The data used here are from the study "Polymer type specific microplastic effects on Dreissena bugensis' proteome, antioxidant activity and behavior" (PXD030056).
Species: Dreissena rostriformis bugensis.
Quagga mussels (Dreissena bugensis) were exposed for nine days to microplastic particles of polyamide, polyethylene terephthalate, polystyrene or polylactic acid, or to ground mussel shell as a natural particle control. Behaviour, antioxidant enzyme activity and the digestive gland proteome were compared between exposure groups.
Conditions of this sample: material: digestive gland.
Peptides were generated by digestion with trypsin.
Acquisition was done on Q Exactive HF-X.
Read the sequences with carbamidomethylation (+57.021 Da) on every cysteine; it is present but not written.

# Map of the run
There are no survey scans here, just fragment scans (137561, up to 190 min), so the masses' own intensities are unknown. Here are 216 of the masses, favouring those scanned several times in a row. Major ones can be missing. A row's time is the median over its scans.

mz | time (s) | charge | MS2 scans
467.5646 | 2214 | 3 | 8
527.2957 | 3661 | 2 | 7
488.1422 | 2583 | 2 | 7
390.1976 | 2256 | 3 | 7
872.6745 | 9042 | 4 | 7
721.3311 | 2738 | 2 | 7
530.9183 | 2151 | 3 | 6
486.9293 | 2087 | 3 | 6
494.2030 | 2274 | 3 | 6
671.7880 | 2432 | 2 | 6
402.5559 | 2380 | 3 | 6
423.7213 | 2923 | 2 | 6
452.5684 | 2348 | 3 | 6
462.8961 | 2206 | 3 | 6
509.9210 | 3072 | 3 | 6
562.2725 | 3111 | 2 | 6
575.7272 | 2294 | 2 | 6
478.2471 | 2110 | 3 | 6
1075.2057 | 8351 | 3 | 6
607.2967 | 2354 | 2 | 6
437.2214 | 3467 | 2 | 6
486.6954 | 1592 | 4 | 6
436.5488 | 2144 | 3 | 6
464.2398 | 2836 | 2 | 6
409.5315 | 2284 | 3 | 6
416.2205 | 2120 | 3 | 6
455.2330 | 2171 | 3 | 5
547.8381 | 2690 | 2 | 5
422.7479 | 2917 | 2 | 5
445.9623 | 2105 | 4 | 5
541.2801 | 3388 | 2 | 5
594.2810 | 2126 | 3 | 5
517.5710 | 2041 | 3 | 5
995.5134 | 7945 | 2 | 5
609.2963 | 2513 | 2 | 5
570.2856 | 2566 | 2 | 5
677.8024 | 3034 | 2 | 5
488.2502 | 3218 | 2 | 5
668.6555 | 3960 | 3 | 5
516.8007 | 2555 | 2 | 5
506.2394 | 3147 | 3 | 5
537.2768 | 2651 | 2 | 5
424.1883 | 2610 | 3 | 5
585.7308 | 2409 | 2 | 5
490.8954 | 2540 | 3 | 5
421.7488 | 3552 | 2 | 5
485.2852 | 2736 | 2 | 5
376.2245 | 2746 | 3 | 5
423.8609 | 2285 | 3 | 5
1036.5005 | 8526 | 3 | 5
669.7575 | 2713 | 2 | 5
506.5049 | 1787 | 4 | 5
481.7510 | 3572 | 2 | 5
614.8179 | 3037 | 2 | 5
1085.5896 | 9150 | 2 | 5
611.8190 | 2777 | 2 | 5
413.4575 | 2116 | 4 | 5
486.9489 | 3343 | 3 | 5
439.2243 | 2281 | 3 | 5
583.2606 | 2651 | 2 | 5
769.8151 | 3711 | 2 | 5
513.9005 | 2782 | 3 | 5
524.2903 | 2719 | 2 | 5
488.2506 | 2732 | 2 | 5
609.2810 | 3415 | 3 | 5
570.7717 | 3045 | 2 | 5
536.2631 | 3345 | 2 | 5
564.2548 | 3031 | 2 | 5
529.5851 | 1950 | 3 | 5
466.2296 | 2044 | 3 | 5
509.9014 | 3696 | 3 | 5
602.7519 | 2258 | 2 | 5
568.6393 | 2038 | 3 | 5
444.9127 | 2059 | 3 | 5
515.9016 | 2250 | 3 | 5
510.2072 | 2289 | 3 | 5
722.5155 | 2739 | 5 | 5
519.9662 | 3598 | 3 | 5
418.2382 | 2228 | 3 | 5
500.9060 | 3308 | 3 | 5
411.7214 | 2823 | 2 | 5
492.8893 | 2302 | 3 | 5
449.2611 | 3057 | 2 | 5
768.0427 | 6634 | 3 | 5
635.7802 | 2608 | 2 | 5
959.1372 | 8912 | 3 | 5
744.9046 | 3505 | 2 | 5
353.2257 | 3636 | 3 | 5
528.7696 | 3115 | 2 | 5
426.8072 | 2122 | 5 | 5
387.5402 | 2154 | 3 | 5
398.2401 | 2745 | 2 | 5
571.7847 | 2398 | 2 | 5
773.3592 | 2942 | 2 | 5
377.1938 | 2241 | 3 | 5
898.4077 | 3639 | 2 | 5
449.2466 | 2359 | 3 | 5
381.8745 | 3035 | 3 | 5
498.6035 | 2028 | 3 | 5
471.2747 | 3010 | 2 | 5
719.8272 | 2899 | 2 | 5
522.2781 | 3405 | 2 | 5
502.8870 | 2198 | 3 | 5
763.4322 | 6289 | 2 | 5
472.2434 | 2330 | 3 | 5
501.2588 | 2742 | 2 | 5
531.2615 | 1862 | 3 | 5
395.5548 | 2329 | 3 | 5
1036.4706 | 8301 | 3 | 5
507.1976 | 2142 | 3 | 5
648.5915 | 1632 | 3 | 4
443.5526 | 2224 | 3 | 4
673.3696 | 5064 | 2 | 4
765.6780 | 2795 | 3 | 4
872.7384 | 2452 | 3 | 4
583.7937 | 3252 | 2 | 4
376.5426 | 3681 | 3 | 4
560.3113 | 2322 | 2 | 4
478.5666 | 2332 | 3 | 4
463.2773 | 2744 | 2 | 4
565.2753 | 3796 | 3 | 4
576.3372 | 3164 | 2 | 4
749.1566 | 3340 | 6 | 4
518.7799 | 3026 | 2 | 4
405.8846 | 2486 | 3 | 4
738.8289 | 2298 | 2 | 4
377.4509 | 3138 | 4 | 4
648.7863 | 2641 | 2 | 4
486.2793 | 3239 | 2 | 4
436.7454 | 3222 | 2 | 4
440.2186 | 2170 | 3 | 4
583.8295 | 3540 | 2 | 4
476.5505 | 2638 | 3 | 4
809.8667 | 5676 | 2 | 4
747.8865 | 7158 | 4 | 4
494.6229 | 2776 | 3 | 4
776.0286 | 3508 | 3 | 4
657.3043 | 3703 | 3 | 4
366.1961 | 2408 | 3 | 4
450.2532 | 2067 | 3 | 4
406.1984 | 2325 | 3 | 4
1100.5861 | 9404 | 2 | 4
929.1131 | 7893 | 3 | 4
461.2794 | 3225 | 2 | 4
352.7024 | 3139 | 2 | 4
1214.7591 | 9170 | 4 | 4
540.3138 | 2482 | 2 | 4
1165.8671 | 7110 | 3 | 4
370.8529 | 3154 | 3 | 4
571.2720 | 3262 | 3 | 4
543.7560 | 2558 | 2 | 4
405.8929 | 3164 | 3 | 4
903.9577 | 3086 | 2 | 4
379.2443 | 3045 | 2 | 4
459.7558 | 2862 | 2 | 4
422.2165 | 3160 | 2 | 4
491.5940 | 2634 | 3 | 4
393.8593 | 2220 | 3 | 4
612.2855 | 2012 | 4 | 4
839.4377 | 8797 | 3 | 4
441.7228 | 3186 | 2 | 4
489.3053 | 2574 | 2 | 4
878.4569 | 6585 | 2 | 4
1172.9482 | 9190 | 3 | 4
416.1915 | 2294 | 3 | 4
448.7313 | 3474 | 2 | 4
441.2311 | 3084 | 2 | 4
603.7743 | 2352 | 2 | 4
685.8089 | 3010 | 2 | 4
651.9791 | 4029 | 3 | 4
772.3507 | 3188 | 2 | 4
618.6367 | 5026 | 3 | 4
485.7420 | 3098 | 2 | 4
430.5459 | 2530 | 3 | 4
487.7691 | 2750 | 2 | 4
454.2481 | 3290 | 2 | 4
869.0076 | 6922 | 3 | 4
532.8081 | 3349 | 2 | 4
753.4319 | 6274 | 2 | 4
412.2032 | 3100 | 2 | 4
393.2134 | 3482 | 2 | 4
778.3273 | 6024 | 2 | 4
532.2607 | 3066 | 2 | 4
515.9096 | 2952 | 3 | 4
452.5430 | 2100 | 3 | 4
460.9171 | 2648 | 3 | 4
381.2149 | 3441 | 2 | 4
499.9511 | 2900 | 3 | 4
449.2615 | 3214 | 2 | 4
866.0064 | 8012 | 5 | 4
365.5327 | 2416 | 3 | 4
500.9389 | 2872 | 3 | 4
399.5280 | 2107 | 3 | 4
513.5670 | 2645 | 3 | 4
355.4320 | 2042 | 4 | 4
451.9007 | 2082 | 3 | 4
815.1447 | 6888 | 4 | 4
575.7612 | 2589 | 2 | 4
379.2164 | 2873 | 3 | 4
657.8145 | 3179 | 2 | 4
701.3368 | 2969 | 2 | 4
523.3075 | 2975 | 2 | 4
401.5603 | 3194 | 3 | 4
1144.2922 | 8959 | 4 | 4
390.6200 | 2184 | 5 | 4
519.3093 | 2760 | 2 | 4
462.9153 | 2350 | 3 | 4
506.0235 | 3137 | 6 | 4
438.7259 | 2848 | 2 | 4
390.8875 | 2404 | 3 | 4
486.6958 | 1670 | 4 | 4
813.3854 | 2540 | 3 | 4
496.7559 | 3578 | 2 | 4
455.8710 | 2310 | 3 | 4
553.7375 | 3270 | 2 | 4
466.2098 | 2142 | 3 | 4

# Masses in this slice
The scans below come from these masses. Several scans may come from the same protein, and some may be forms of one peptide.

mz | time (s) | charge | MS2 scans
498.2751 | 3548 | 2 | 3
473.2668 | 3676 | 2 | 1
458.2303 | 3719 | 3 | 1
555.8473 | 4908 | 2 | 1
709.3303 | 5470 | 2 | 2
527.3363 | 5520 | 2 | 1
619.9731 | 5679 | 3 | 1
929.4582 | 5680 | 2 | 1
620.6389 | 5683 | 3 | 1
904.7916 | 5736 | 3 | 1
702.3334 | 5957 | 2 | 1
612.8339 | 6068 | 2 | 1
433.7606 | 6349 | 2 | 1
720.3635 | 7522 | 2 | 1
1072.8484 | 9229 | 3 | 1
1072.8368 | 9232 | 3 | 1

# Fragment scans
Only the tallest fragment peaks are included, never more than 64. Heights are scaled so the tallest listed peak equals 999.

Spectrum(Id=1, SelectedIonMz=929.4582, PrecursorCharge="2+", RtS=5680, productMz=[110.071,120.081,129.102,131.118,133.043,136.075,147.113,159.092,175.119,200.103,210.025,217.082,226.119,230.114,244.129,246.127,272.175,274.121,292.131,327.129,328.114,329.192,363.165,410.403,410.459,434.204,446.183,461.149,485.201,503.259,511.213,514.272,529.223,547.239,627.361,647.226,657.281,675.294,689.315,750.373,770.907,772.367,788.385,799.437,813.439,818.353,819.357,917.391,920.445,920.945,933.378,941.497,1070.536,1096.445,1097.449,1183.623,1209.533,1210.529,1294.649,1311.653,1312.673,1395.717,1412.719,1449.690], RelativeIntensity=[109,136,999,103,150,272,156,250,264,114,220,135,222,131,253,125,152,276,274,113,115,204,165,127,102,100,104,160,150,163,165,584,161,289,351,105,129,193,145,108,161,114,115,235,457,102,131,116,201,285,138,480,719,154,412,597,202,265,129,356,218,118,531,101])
Potential peptides: {"DSDKTQLEQWIGQGPR": "99%"}
Protein: TLDc domain-containing protein (DPMN_152246, A0A9D4FLG5, Dreissena polymorpha)
What each peak is: immonium W (159.092) | y1+ (175.119) | int. TQ (230.114) | int. DK (244.129) | y2+ (272.175) | y3+ (329.192) | b4+ (446.183) | y5+ (514.272) | b5-H2O+ (529.223) | b5+ (547.239) | y6+ (627.361) | b6-H2O+ (657.281) | b6+ (675.294) | y13++ (770.907) | b7+ (788.385) | y7+ (813.439) | precursor-H2O++ (920.445) | precursor-NH3++ (920.945) | y8+ (941.497) | y9+ (1070.536) | y10+ (1183.623) | y11-NH3+ (1294.649) | y12-NH3+ (1395.717) | y12+ (1412.719)

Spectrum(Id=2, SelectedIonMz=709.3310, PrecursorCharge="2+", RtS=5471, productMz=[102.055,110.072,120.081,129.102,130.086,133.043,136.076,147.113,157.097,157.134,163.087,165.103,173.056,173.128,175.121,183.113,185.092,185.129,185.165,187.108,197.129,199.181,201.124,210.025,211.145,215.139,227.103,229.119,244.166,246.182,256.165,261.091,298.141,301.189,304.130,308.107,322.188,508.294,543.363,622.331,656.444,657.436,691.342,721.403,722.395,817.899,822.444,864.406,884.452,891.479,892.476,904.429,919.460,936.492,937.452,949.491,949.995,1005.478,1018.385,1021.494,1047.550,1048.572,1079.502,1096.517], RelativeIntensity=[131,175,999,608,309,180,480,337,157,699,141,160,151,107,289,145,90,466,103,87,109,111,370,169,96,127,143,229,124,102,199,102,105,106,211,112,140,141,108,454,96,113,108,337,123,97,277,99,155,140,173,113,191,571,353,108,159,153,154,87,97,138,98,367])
Potential peptides: {"SSFCNTVNSVFR": "99%"}
Protein: TLDc domain-containing protein (DPMN_152246, A0A9D4FLG5, Dreissena polymorpha)
What each peak is: immonium F (120.081) | immonium C(cam) (133.043) | y1+ (175.121) | b3-H2O+ (304.130) | y2+ (322.188) | y4+ (508.294) | y5+ (622.331) | y6+ (721.403) | y7+ (822.444) | y8-NH3+ (919.460) | y8+ (936.492) | y9-NH3+ (1079.502) | y9+ (1096.517)

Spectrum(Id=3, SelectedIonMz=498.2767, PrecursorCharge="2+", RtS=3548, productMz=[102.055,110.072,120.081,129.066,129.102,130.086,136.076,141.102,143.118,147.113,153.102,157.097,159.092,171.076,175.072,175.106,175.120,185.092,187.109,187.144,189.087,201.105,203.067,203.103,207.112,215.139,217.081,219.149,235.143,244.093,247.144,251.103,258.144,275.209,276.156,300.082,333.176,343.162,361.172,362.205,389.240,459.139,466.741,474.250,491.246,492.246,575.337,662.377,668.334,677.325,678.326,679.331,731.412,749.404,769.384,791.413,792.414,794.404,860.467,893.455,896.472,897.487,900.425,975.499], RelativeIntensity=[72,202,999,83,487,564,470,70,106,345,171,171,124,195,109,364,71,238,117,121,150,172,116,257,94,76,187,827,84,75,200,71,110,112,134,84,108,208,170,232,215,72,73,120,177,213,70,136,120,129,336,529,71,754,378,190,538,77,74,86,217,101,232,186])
Potential peptides: {"VFSSSVIEK": "90%"}
Protein: TLDc domain-containing protein (DPMN_152246, A0A9D4FLG5, Dreissena polymorpha)
What each peak is: immonium E (102.055) | immonium F (120.081) | y1-H2O+ (129.102) | y1-NH3+ (130.086) | y1+ (147.113) | a2+ (219.149) | b2+ (247.144) | y2-H2O+ (258.144) | y2+ (276.156) | int. SSSV (361.172) | y3+ (389.240) | y5+ (575.337) | y6+ (662.377) | y7+ (749.404) | y8+ (896.472)

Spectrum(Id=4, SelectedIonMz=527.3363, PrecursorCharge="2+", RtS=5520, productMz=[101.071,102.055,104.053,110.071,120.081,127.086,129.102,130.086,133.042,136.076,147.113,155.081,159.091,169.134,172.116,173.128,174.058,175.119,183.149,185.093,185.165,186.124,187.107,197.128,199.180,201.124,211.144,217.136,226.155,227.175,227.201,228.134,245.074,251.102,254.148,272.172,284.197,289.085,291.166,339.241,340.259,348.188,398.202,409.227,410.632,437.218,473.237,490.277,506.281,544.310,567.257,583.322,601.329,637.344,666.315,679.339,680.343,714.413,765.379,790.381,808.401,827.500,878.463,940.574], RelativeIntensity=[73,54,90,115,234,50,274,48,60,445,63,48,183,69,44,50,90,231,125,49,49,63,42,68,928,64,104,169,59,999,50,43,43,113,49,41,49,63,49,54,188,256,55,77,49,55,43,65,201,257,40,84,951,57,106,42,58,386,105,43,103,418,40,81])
Potential peptides: {"ILLIGPVGSGK": "99%"}
Protein: TLDc domain-containing protein (DPMN_152246, A0A9D4FLG5, Dreissena polymorpha)
What each peak is: int. GP-CO (127.086) | y1-H2O+ (129.102) | y1-NH3+ (130.086) | y1+ (147.113) | int. GP (155.081) | int. PV-CO (169.134) | y2-H2O+ (186.124) | y2-NH3+ (187.107) | int. PV (197.128) | a2+ (199.180) | b2+ (227.175) | int. GPV (254.148) | int. LIG (284.197) | y3+ (291.166) | b3+ (340.259) | y4+ (348.188) | int. PVGSG (398.202) | y6+ (544.310) | y7-H2O+ (583.322) | y7+ (601.329) | y8+ (714.413) | y9+ (827.500) | y10+ (940.574)

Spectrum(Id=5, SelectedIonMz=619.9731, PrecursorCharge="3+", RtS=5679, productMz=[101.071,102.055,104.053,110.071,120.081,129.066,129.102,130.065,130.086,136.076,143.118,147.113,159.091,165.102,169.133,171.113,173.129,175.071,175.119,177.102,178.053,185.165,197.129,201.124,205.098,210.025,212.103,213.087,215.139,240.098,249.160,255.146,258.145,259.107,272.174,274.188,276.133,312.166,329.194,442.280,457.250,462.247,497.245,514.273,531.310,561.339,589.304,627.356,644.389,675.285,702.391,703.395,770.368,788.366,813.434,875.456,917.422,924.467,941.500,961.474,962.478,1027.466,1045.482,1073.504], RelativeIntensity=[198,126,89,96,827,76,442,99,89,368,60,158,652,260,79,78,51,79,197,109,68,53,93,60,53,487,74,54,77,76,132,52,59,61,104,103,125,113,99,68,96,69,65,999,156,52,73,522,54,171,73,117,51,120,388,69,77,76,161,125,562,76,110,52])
Same neutral mass as scan 1, at another charge and at about the same time. Recurring here: that scan's b6+, y1+, y2+, y3+, y5+, y6+, y7+ and y8+.
Potential peptides: {"DSDKTQLEQWIGQGPR": "99%"}
Protein: TLDc domain-containing protein (DPMN_152246, A0A9D4FLG5, Dreissena polymorpha)
What each peak is: immonium Q (101.071) | immonium E (102.055) | int. IG-CO (143.118) | immonium W (159.091) | y3++ (165.102) | int. IG (171.113) | a2+ (175.071) | y1+ (175.119) | y2-NH3+ (255.146) | y2+ (272.174) | y3-NH3+ (312.166) | y3+ (329.194) | y4+ (457.250) | y5-NH3+ (497.245) | y5+ (514.273) | y6+ (627.356) | b6+ (675.285) | b7-H2O+ (770.368) | b7+ (788.366) | y7+ (813.434) | b8+ (917.422) | y8-NH3+ (924.467) | y8+ (941.500) | b9-H2O+ (1027.466) | b9+ (1045.482)

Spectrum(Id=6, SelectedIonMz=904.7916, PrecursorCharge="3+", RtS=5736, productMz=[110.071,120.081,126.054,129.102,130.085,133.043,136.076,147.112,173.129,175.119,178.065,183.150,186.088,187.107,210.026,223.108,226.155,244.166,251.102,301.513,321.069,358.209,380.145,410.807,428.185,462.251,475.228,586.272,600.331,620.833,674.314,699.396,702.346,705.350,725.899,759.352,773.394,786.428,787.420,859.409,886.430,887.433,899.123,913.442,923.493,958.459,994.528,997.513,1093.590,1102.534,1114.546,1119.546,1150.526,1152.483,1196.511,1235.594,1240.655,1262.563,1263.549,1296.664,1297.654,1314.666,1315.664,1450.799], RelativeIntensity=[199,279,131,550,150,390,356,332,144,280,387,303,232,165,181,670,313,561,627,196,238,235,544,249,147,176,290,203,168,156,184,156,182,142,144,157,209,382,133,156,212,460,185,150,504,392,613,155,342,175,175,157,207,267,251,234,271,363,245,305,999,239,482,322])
Potential peptides: {"KPTTDMNVASGCPLFVAHSVLENPK": "99%"}
Protein: TNF receptor-associated factor (DPMN_141674, A0A9D4GAG5, Dreissena polymorpha)
What each peak is: immonium H (110.071) | immonium F (120.081) | y1-H2O+ (129.102) | y1-NH3+ (130.085) | immonium C(cam) (133.043) | y1+ (147.112) | int. SV (187.107) | b2+ (226.155) | y2+ (244.166) | y3+ (358.209) | y8++ (462.251) | y5+ (600.331) | y11++ (620.833) | b6+ (674.314) | y6+ (699.396) | y13++ (725.899) | y7+ (786.428) | b17-H2O++ (886.430) | b8+ (887.433) | precursor-NH3+++ (899.123) | y8+ (923.493) | b9+ (958.459) | y9+ (994.528) | y10+ (1093.590) | b11+ (1102.534) | y23-NH3++ (1235.594) | y11+ (1240.655) | b12+ (1262.563) | y13+ (1450.799)

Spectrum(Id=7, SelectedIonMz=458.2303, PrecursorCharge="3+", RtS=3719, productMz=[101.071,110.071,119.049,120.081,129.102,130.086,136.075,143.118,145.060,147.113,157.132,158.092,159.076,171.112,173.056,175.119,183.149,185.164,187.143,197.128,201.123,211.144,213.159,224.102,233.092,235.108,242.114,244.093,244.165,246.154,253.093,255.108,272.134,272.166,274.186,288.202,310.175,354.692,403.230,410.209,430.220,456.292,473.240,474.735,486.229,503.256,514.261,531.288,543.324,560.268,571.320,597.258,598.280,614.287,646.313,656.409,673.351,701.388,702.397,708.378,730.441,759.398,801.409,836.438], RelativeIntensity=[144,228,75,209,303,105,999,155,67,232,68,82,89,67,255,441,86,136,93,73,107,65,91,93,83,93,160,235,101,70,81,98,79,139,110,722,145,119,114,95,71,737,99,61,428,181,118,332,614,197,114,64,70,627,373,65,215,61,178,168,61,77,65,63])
Potential peptides: {"DRVDQLDQDIR": "99%"}
Protein: TNF receptor-associated factor (DPMN_141674, A0A9D4GAG5, Dreissena polymorpha)
What each peak is: immonium Q (101.071) | y1-NH3+ (158.092) | y1+ (175.119) | b4-NH3++ (235.108) | b2-NH3+ (255.108) | b2+ (272.134) | y2+ (288.202) | y3+ (403.230) | b4+ (486.229) | y4-NH3+ (514.261) | y4+ (531.288) | b5-NH3+ (597.258) | b5+ (614.287) | y5+ (646.313) | y6+ (759.398)
Probable co-eluting peptide: YNDFQHDPLAR/3 at m/z 459.22, with y2+ (246.154) | y4+ (456.292) | y5+ (571.320) | y6+ (708.378) | y7+ (836.438)

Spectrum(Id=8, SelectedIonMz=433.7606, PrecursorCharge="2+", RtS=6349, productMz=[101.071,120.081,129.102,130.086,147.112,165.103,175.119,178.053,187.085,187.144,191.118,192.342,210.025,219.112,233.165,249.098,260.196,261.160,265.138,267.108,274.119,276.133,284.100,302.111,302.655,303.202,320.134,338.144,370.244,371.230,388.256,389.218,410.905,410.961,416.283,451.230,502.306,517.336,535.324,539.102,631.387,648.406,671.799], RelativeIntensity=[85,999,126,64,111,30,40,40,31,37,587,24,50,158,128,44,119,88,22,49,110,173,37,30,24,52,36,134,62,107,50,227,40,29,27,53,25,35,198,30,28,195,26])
Potential peptides: {"AFLFQLK": "98%"}
Protein: TLDc domain-containing protein (DPMN_152246, A0A9D4FLG5, Dreissena polymorpha)
What each peak is: immonium Q (101.071) | immonium F (120.081) | y1-H2O+ (129.102) | y1-NH3+ (130.086) | y1+ (147.112) | a2+ (191.118) | b2+ (219.112) | int. FL-CO (233.165) | y2+ (260.196) | int. FL (261.160) | int. FQ (276.133) | y3-H2O+ (370.244) | y3-NH3+ (371.230) | y3+ (388.256) | int. LFQ (389.218) | y4+ (535.324) | y5-NH3+ (631.387) | y5+ (648.406)

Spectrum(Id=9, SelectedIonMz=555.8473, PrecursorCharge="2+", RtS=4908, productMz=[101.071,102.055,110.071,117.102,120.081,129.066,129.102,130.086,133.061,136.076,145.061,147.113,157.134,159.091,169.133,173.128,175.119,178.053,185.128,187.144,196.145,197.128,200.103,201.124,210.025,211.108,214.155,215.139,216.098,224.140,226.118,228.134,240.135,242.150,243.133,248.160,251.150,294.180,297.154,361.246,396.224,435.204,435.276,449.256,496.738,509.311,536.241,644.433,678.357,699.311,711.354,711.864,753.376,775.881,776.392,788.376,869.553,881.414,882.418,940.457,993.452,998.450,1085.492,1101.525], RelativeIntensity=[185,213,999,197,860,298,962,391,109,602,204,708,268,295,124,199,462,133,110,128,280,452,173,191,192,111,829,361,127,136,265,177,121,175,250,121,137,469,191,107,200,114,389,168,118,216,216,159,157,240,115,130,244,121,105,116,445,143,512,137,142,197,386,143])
Potential peptides: {"QIPQAVLLTK": "99%"}
Protein: TLDc domain-containing protein (DPMN_152246, A0A9D4FLG5, Dreissena polymorpha)
What each peak is: a1+ (101.071) | y1-H2O+ (129.102) | y1-NH3+ (130.086) | y1+ (147.113) | a2+ (214.155) | b2-H2O+ (224.140) | b2+ (242.150) | y2+ (248.160) | int. PQA (297.154) | y3+ (361.246) | int. PQAV (396.224) | y8++ (435.276) | b4-H2O+ (449.256) | int. PQAVL (509.311) | y6+ (644.433) | y8+ (869.553)

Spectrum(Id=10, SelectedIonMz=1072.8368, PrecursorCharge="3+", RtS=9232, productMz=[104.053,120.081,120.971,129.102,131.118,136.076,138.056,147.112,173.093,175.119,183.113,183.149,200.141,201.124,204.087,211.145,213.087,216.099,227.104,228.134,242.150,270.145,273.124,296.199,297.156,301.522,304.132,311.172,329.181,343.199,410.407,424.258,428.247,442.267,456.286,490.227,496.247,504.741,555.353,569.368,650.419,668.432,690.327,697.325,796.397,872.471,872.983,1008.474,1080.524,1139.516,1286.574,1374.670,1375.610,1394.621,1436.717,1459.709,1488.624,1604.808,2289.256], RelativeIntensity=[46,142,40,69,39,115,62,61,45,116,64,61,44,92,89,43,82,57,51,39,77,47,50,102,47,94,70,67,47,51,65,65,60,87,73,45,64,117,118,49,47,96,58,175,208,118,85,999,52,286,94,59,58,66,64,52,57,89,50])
Potential peptides: {"VTLQLLDQDSGQTN(+0.98)LTDSFMPDVNSSSFR": "55%", "VTLQLLDQDSGQ(+0.98)TNLTDSFMPDVNSSSFR": "10%", "VTLQLLDQ(+0.98)DSGQTNLTDSFMPDVNSSSFR": "10%", "VTLQLLDQDSGQTNLTDSFMPDVNSSSFR via the M+1 peak": "5%"}
A deamidated peptide is hard to tell from a heavier isotope of the unmodified one.
Protein: TNF receptor-associated factor (DPMN_141674, A0A9D4GAG5, Dreissena polymorpha)
What each peak is, assuming the first: immonium M (104.053) | immonium F (120.081) | y1+ (175.119) | b2-H2O+ (183.113) | b2+ (201.124) | int. PD (213.087) | int. LQ (242.150) | b3-H2O+ (296.199) | int. TLQ (343.199) | b4-H2O+ (424.258) | b4+ (442.267) | y4+ (496.247) | y9++ (504.741) | b5+ (555.353) | b6-H2O+ (650.419) | b6+ (668.432) | y6+ (697.325) | y7+ (796.397) | y9+ (1008.474) | y10+ (1139.516) | y11+ (1286.574) | y13+ (1488.624)

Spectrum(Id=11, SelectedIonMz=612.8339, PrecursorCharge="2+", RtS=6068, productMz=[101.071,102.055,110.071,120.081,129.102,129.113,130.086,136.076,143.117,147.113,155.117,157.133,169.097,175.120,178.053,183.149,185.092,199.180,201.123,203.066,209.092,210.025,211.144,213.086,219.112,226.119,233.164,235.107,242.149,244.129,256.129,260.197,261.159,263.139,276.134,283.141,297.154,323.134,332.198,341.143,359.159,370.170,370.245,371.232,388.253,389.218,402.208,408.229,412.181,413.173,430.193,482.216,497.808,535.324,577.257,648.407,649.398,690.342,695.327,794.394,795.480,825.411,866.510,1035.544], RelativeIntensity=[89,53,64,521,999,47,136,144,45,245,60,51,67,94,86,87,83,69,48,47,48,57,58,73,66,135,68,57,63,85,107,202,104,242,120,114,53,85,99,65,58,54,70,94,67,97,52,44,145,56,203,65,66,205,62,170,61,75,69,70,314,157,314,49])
Compared with scan 8, the neutral mass is about 358.15 Da heavier. The peaks in common include that scan's y1+, y2+, y3+, y4+ and y5+. Shifted by that mass: that scan's b2+ to 577.257 (b5+ here).
Potential peptides: {"DDKAFLFQLK": "99%"}
Protein: TLDc domain-containing protein (DPMN_152246, A0A9D4FLG5, Dreissena polymorpha)
What each peak is: immonium Q (101.071) | immonium F (120.081) | y1-H2O+ (129.102) | y1-NH3+ (130.086) | y1+ (147.113) | a2+ (203.066) | int. AF (219.112) | int. FL-CO (233.164) | int. QL (242.149) | int. DK (244.129) | y2+ (260.197) | int. FL (261.159) | int. FQ (276.134) | int. AFL (332.198) | b3-H2O+ (341.143) | b3+ (359.159) | y3-H2O+ (370.245) | y3-NH3+ (371.232) | y3+ (388.253) | int. LFQ (389.218) | int. FLF (408.229) | b4-H2O+ (412.181) | b4-NH3+ (413.173) | b4+ (430.193) | y8++ (497.808) | y4+ (535.324) | b5+ (577.257) | y5+ (648.407) | b6+ (690.342) | y6+ (795.480) | y7+ (866.510)

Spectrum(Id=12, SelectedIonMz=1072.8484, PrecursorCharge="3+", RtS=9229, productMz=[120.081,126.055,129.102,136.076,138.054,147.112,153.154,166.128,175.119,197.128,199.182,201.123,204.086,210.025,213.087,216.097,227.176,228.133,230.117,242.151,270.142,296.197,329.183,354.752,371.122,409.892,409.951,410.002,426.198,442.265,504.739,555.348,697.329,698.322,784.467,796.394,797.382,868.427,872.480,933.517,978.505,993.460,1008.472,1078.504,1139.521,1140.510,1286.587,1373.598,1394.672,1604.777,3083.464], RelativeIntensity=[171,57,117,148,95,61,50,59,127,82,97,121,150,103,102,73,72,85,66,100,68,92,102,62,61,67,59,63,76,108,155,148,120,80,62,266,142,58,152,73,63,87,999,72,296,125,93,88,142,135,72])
Potential peptides: {"VTLQLLDQDSGQTNLTDSFMPDVNSSSFR via the M+1 peak": "45%", "VTIQLLDQDSGQTNLTDSFMPDVNSSSFR via the M+1 peak": "45%"}
The I/L forms fit the peaks equally well.
Protein: TNF receptor-associated factor (DPMN_141674, A0A9D4GAG5, Dreissena polymorpha)
What each peak is, assuming the first: immonium F (120.081) | y1+ (175.119) | int. LL-CO (199.182) | b2+ (201.123) | int. PD (213.087) | int. TN (216.097) | int. LL (227.176) | int. NL (228.133) | int. LQ (242.151) | b3-H2O+ (296.197) | int. TNL (329.183) | int. PDVN (426.198) | b4+ (442.265) | y9++ (504.739) | b5+ (555.348) | y6+ (697.329) | y7+ (796.394) | y9+ (1008.472) | y10+ (1139.521) | y11+ (1286.587) | y12+ (1373.598)

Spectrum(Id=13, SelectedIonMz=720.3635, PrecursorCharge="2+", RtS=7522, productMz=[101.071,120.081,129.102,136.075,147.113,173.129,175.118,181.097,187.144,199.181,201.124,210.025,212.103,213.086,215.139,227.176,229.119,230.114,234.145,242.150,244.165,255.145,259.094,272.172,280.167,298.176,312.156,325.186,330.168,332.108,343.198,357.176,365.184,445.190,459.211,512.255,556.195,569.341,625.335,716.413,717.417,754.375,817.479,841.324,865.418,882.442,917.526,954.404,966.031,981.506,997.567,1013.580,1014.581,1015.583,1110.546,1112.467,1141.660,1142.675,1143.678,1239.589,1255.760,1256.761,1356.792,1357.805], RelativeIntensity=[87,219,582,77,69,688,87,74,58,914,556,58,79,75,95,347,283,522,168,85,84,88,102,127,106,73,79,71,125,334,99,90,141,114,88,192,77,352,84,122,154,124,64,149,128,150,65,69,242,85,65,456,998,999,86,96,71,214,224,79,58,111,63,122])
Potential peptides: {"TVQ(+0.98)EVSSM(+15.99)LGFPK": "85%"}
Protein: TLDc domain-containing protein (DPMN_152246, A0A9D4FLG5, Dreissena polymorpha)
What each peak is: immonium F (120.081) | y1-H2O+ (129.102) | y1+ (147.113) | a2+ (173.129) | b2+ (201.124) | y2+ (244.165) | b3-H2O+ (312.156) | b3+ (330.168) | b4+ (459.211) | y8-NH3+ (865.418) | y8+ (882.442) | y9+ (981.506) | y10+ (1110.546) | y11+ (1239.589)

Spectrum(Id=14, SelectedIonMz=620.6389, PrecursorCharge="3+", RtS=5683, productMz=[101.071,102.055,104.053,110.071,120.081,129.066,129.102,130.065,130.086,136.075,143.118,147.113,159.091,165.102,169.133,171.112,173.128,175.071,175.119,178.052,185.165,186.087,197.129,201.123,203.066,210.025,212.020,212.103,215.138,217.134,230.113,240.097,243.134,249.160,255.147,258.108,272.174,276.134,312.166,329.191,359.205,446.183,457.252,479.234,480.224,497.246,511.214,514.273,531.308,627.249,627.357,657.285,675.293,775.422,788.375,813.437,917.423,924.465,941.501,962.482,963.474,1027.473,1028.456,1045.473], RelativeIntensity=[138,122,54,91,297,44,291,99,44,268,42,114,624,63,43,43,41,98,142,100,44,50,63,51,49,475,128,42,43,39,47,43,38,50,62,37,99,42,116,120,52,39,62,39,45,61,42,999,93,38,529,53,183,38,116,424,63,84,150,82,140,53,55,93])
Potential peptides: {"DSDKTQLEQWIGQGPR via the M+2 peak": "90%"}
Protein: TLDc domain-containing protein (DPMN_152246, A0A9D4FLG5, Dreissena polymorpha)
What each peak is: immonium Q (101.071) | immonium E (102.055) | int. IG-CO (143.118) | immonium W (159.091) | y3++ (165.102) | int. IG (171.112) | a2+ (175.071) | y1+ (175.119) | int. GQ (186.087) | b2+ (203.066) | int. TQ-H2O (212.103) | int. LE-CO (215.138) | int. TQ (230.113) | int. EQ-H2O (240.097) | int. LE (243.134) | y2-NH3+ (255.147) | int. EQ (258.108) | y2+ (272.174) | y3-NH3+ (312.166) | y3+ (329.191) | b4+ (446.183) | y4+ (457.252) | y5-NH3+ (497.246) | y5+ (514.273) | y6+ (627.357) | b6-H2O+ (657.285) | b6+ (675.293) | b7+ (788.375) | y7+ (813.437) | b8+ (917.423) | y8-NH3+ (924.465) | y8+ (941.501) | b9-H2O+ (1027.473) | b9-NH3+ (1028.456) | b9+ (1045.473)

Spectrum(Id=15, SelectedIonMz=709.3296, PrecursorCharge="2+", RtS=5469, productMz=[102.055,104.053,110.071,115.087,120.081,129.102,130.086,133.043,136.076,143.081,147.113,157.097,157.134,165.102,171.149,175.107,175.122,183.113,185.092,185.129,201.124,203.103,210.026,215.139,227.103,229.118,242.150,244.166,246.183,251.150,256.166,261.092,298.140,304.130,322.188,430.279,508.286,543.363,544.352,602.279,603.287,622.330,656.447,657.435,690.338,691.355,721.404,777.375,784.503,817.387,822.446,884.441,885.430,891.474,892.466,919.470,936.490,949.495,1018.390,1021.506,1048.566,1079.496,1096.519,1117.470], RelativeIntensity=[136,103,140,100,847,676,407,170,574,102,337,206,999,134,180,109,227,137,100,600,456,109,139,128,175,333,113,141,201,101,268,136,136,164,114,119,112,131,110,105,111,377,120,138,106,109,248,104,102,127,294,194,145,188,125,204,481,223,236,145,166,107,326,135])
Same precursor as scan 2 and at about the same time. The peaks in common include scan 2's y1+, y2+, y4+, y5+, y6+, y7+, y8+ and y9+.
Potential peptides: {"SSFCNTVNSVFR": "99%"}
Protein: TLDc domain-containing protein (DPMN_152246, A0A9D4FLG5, Dreissena polymorpha)
What each peak is: immonium F (120.081) | immonium C(cam) (133.043) | y1+ (175.122) | b3-H2O+ (304.130) | y2+ (322.188) | y4+ (508.286) | y5+ (622.330) | y6+ (721.404) | y7+ (822.446) | y8-NH3+ (919.470) | y8+ (936.490) | y9-NH3+ (1079.496) | y9+ (1096.519)

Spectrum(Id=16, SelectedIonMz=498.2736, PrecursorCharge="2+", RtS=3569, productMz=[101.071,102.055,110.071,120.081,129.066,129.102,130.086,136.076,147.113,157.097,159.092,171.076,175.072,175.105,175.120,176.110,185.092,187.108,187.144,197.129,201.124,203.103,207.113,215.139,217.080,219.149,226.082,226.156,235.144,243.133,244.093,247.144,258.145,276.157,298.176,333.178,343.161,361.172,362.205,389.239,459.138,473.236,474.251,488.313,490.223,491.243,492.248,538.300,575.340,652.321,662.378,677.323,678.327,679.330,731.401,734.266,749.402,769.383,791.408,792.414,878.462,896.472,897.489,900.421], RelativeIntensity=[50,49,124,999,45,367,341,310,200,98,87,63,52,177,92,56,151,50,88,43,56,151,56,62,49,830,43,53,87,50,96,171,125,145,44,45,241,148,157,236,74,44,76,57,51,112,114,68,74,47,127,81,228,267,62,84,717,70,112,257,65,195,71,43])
The same precursor as scan 3 and at about the same time. The peaks in common include that scan's b2+, y1+, y2+, y3+, y5+, y6+, y7+ and y8+.
Potential peptides: {"VFSSSVIEK": "99%"}
Protein: TLDc domain-containing protein (DPMN_152246, A0A9D4FLG5, Dreissena polymorpha)
What each peak is: immonium E (102.055) | immonium F (120.081) | y1-H2O+ (129.102) | y1-NH3+ (130.086) | y1+ (147.113) | int. SS (175.072) | int. SV (187.108) | int. IE-CO (215.139) | a2+ (219.149) | int. IE (243.133) | b2+ (247.144) | y2-H2O+ (258.145) | y2+ (276.157) | int. SSSV (361.172) | y3+ (389.239) | y4+ (488.313) | y5+ (575.340) | y6+ (662.378) | y7+ (749.402) | y8-H2O+ (878.462) | y8+ (896.472)

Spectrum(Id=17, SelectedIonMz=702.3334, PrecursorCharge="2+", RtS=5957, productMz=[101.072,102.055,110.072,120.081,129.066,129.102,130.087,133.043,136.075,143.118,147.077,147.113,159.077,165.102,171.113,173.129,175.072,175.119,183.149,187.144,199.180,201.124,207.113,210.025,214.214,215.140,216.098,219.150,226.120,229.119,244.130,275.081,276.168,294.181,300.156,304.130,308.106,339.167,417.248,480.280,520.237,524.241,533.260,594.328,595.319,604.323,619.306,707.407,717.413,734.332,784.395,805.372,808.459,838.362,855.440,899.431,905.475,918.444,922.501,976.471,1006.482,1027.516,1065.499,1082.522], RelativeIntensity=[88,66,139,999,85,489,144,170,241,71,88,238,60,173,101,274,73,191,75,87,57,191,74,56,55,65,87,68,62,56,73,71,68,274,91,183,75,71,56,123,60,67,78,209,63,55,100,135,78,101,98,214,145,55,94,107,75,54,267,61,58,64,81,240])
Potential peptides: {"SSFCNTINSVFK": "99%"}
Protein: a variant or close relative of TLDc domain-containing protein (DPMN_152246, A0A9D4FLG5, Dreissena polymorpha)
What each peak is: immonium F (120.081) | y1-H2O+ (129.102) | y1-NH3+ (130.087) | immonium C(cam) (133.043) | a2+ (147.077) | y1+ (147.113) | b2+ (175.072) | int. TI-CO (187.144) | int. TI (215.140) | int. NT (216.098) | int. CN (275.081) | y2+ (294.181) | b3-H2O+ (304.130) | int. FC (308.106) | y4+ (480.280) | y9-NH3++ (533.260) | y5+ (594.328) | y6+ (707.407) | y7+ (808.459) | y8-NH3+ (905.475) | y8+ (922.501) | y9-NH3+ (1065.499) | y9+ (1082.522)

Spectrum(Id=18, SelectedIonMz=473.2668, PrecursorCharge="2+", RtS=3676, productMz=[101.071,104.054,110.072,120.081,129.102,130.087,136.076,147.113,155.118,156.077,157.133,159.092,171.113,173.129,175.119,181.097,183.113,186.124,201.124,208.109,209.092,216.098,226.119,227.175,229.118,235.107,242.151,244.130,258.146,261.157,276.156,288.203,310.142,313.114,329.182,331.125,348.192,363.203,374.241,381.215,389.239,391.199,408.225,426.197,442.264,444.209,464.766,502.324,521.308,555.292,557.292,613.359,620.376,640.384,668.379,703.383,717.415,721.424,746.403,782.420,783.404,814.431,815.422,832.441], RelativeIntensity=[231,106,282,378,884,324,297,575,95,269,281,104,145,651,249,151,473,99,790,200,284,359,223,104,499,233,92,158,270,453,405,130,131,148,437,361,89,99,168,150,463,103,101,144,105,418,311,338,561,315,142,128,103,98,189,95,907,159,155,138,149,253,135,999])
Potential peptides: {"LDSQILEK": "98%"}
Protein: TLDc domain-containing protein (DPMN_152246, A0A9D4FLG5, Dreissena polymorpha)
What each peak is: immonium Q (101.071) | y1-H2O+ (129.102) | y1-NH3+ (130.087) | y1+ (147.113) | a2+ (201.124) | b2+ (229.118) | y2-H2O+ (258.146) | y2+ (276.156) | int. DSQ-H2O (313.114) | int. SQI (329.182) | int. DSQ (331.125) | y3+ (389.239) | b4-H2O+ (426.197) | int. SQIL (442.264) | b4+ (444.209) | y4+ (502.324) | b5+ (557.292) | y5-NH3+ (613.359) | y6+ (717.415) | y7-H2O+ (814.431) | y7-NH3+ (815.422) | y7+ (832.441)

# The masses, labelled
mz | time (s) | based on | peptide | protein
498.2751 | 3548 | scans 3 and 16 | VFSSSVIEK | TLDc domain-containing protein (A0A9D4FLG5)
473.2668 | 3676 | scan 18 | LDSQILEK | TLDc domain-containing protein (A0A9D4FLG5)
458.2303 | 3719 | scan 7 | DRVDQLDQDIR | TNF receptor-associated factor (A0A9D4GAG5)
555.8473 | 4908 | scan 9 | QIPQAVLLTK | TLDc domain-containing protein (A0A9D4FLG5)
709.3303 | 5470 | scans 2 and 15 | SSFCNTVNSVFR | TLDc domain-containing protein (A0A9D4FLG5)
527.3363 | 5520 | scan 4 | ILLIGPVGSGK | TLDc domain-containing protein (A0A9D4FLG5)
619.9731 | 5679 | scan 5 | DSDKTQLEQWIGQGPR | TLDc domain-containing protein (A0A9D4FLG5)
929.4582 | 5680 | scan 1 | DSDKTQLEQWIGQGPR | TLDc domain-containing protein (A0A9D4FLG5)
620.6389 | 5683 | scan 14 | DSDKTQLEQWIGQGPR via the M+2 peak | TLDc domain-containing protein (A0A9D4FLG5)
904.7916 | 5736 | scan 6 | KPTTDMNVASGCPLFVAHSVLENPK | TNF receptor-associated factor (A0A9D4GAG5)
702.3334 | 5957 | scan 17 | SSFCNTINSVFK | a variant or close relative of TLDc domain-containing protein (A0A9D4FLG5)
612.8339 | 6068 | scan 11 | DDKAFLFQLK | TLDc domain-containing protein (A0A9D4FLG5)
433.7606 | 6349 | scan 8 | AFLFQLK | TLDc domain-containing protein (A0A9D4FLG5)
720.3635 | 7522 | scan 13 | TVQ(+0.98)EVSSM(+15.99)LGFPK | TLDc domain-containing protein (A0A9D4FLG5)
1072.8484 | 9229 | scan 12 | VTLQLLDQDSGQTNLTDSFMPDVNSSSFR via the M+1 peak (I or L uncertain) | TNF receptor-associated factor (A0A9D4GAG5)
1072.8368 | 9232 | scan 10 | VTLQLLDQDSGQTN(+0.98)LTDSFMPDVNSSSFR (uncertain) | TNF receptor-associated factor (A0A9D4GAG5)

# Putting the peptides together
- Scans 1, 2, 3, 4, 5, 8, 9, 11, 13, 14, 15, 16, 17 and 18: 10 peptides of TLDc domain-containing protein (DPMN_152246, A0A9D4FLG5, Dreissena polymorpha) or of its close relatives.
- Scans 6, 7, 10 and 12: 3 peptides of TNF receptor-associated factor (DPMN_141674, A0A9D4GAG5, Dreissena polymorpha). These scans cover residues 313-323 and 478-531 of its 549 residues.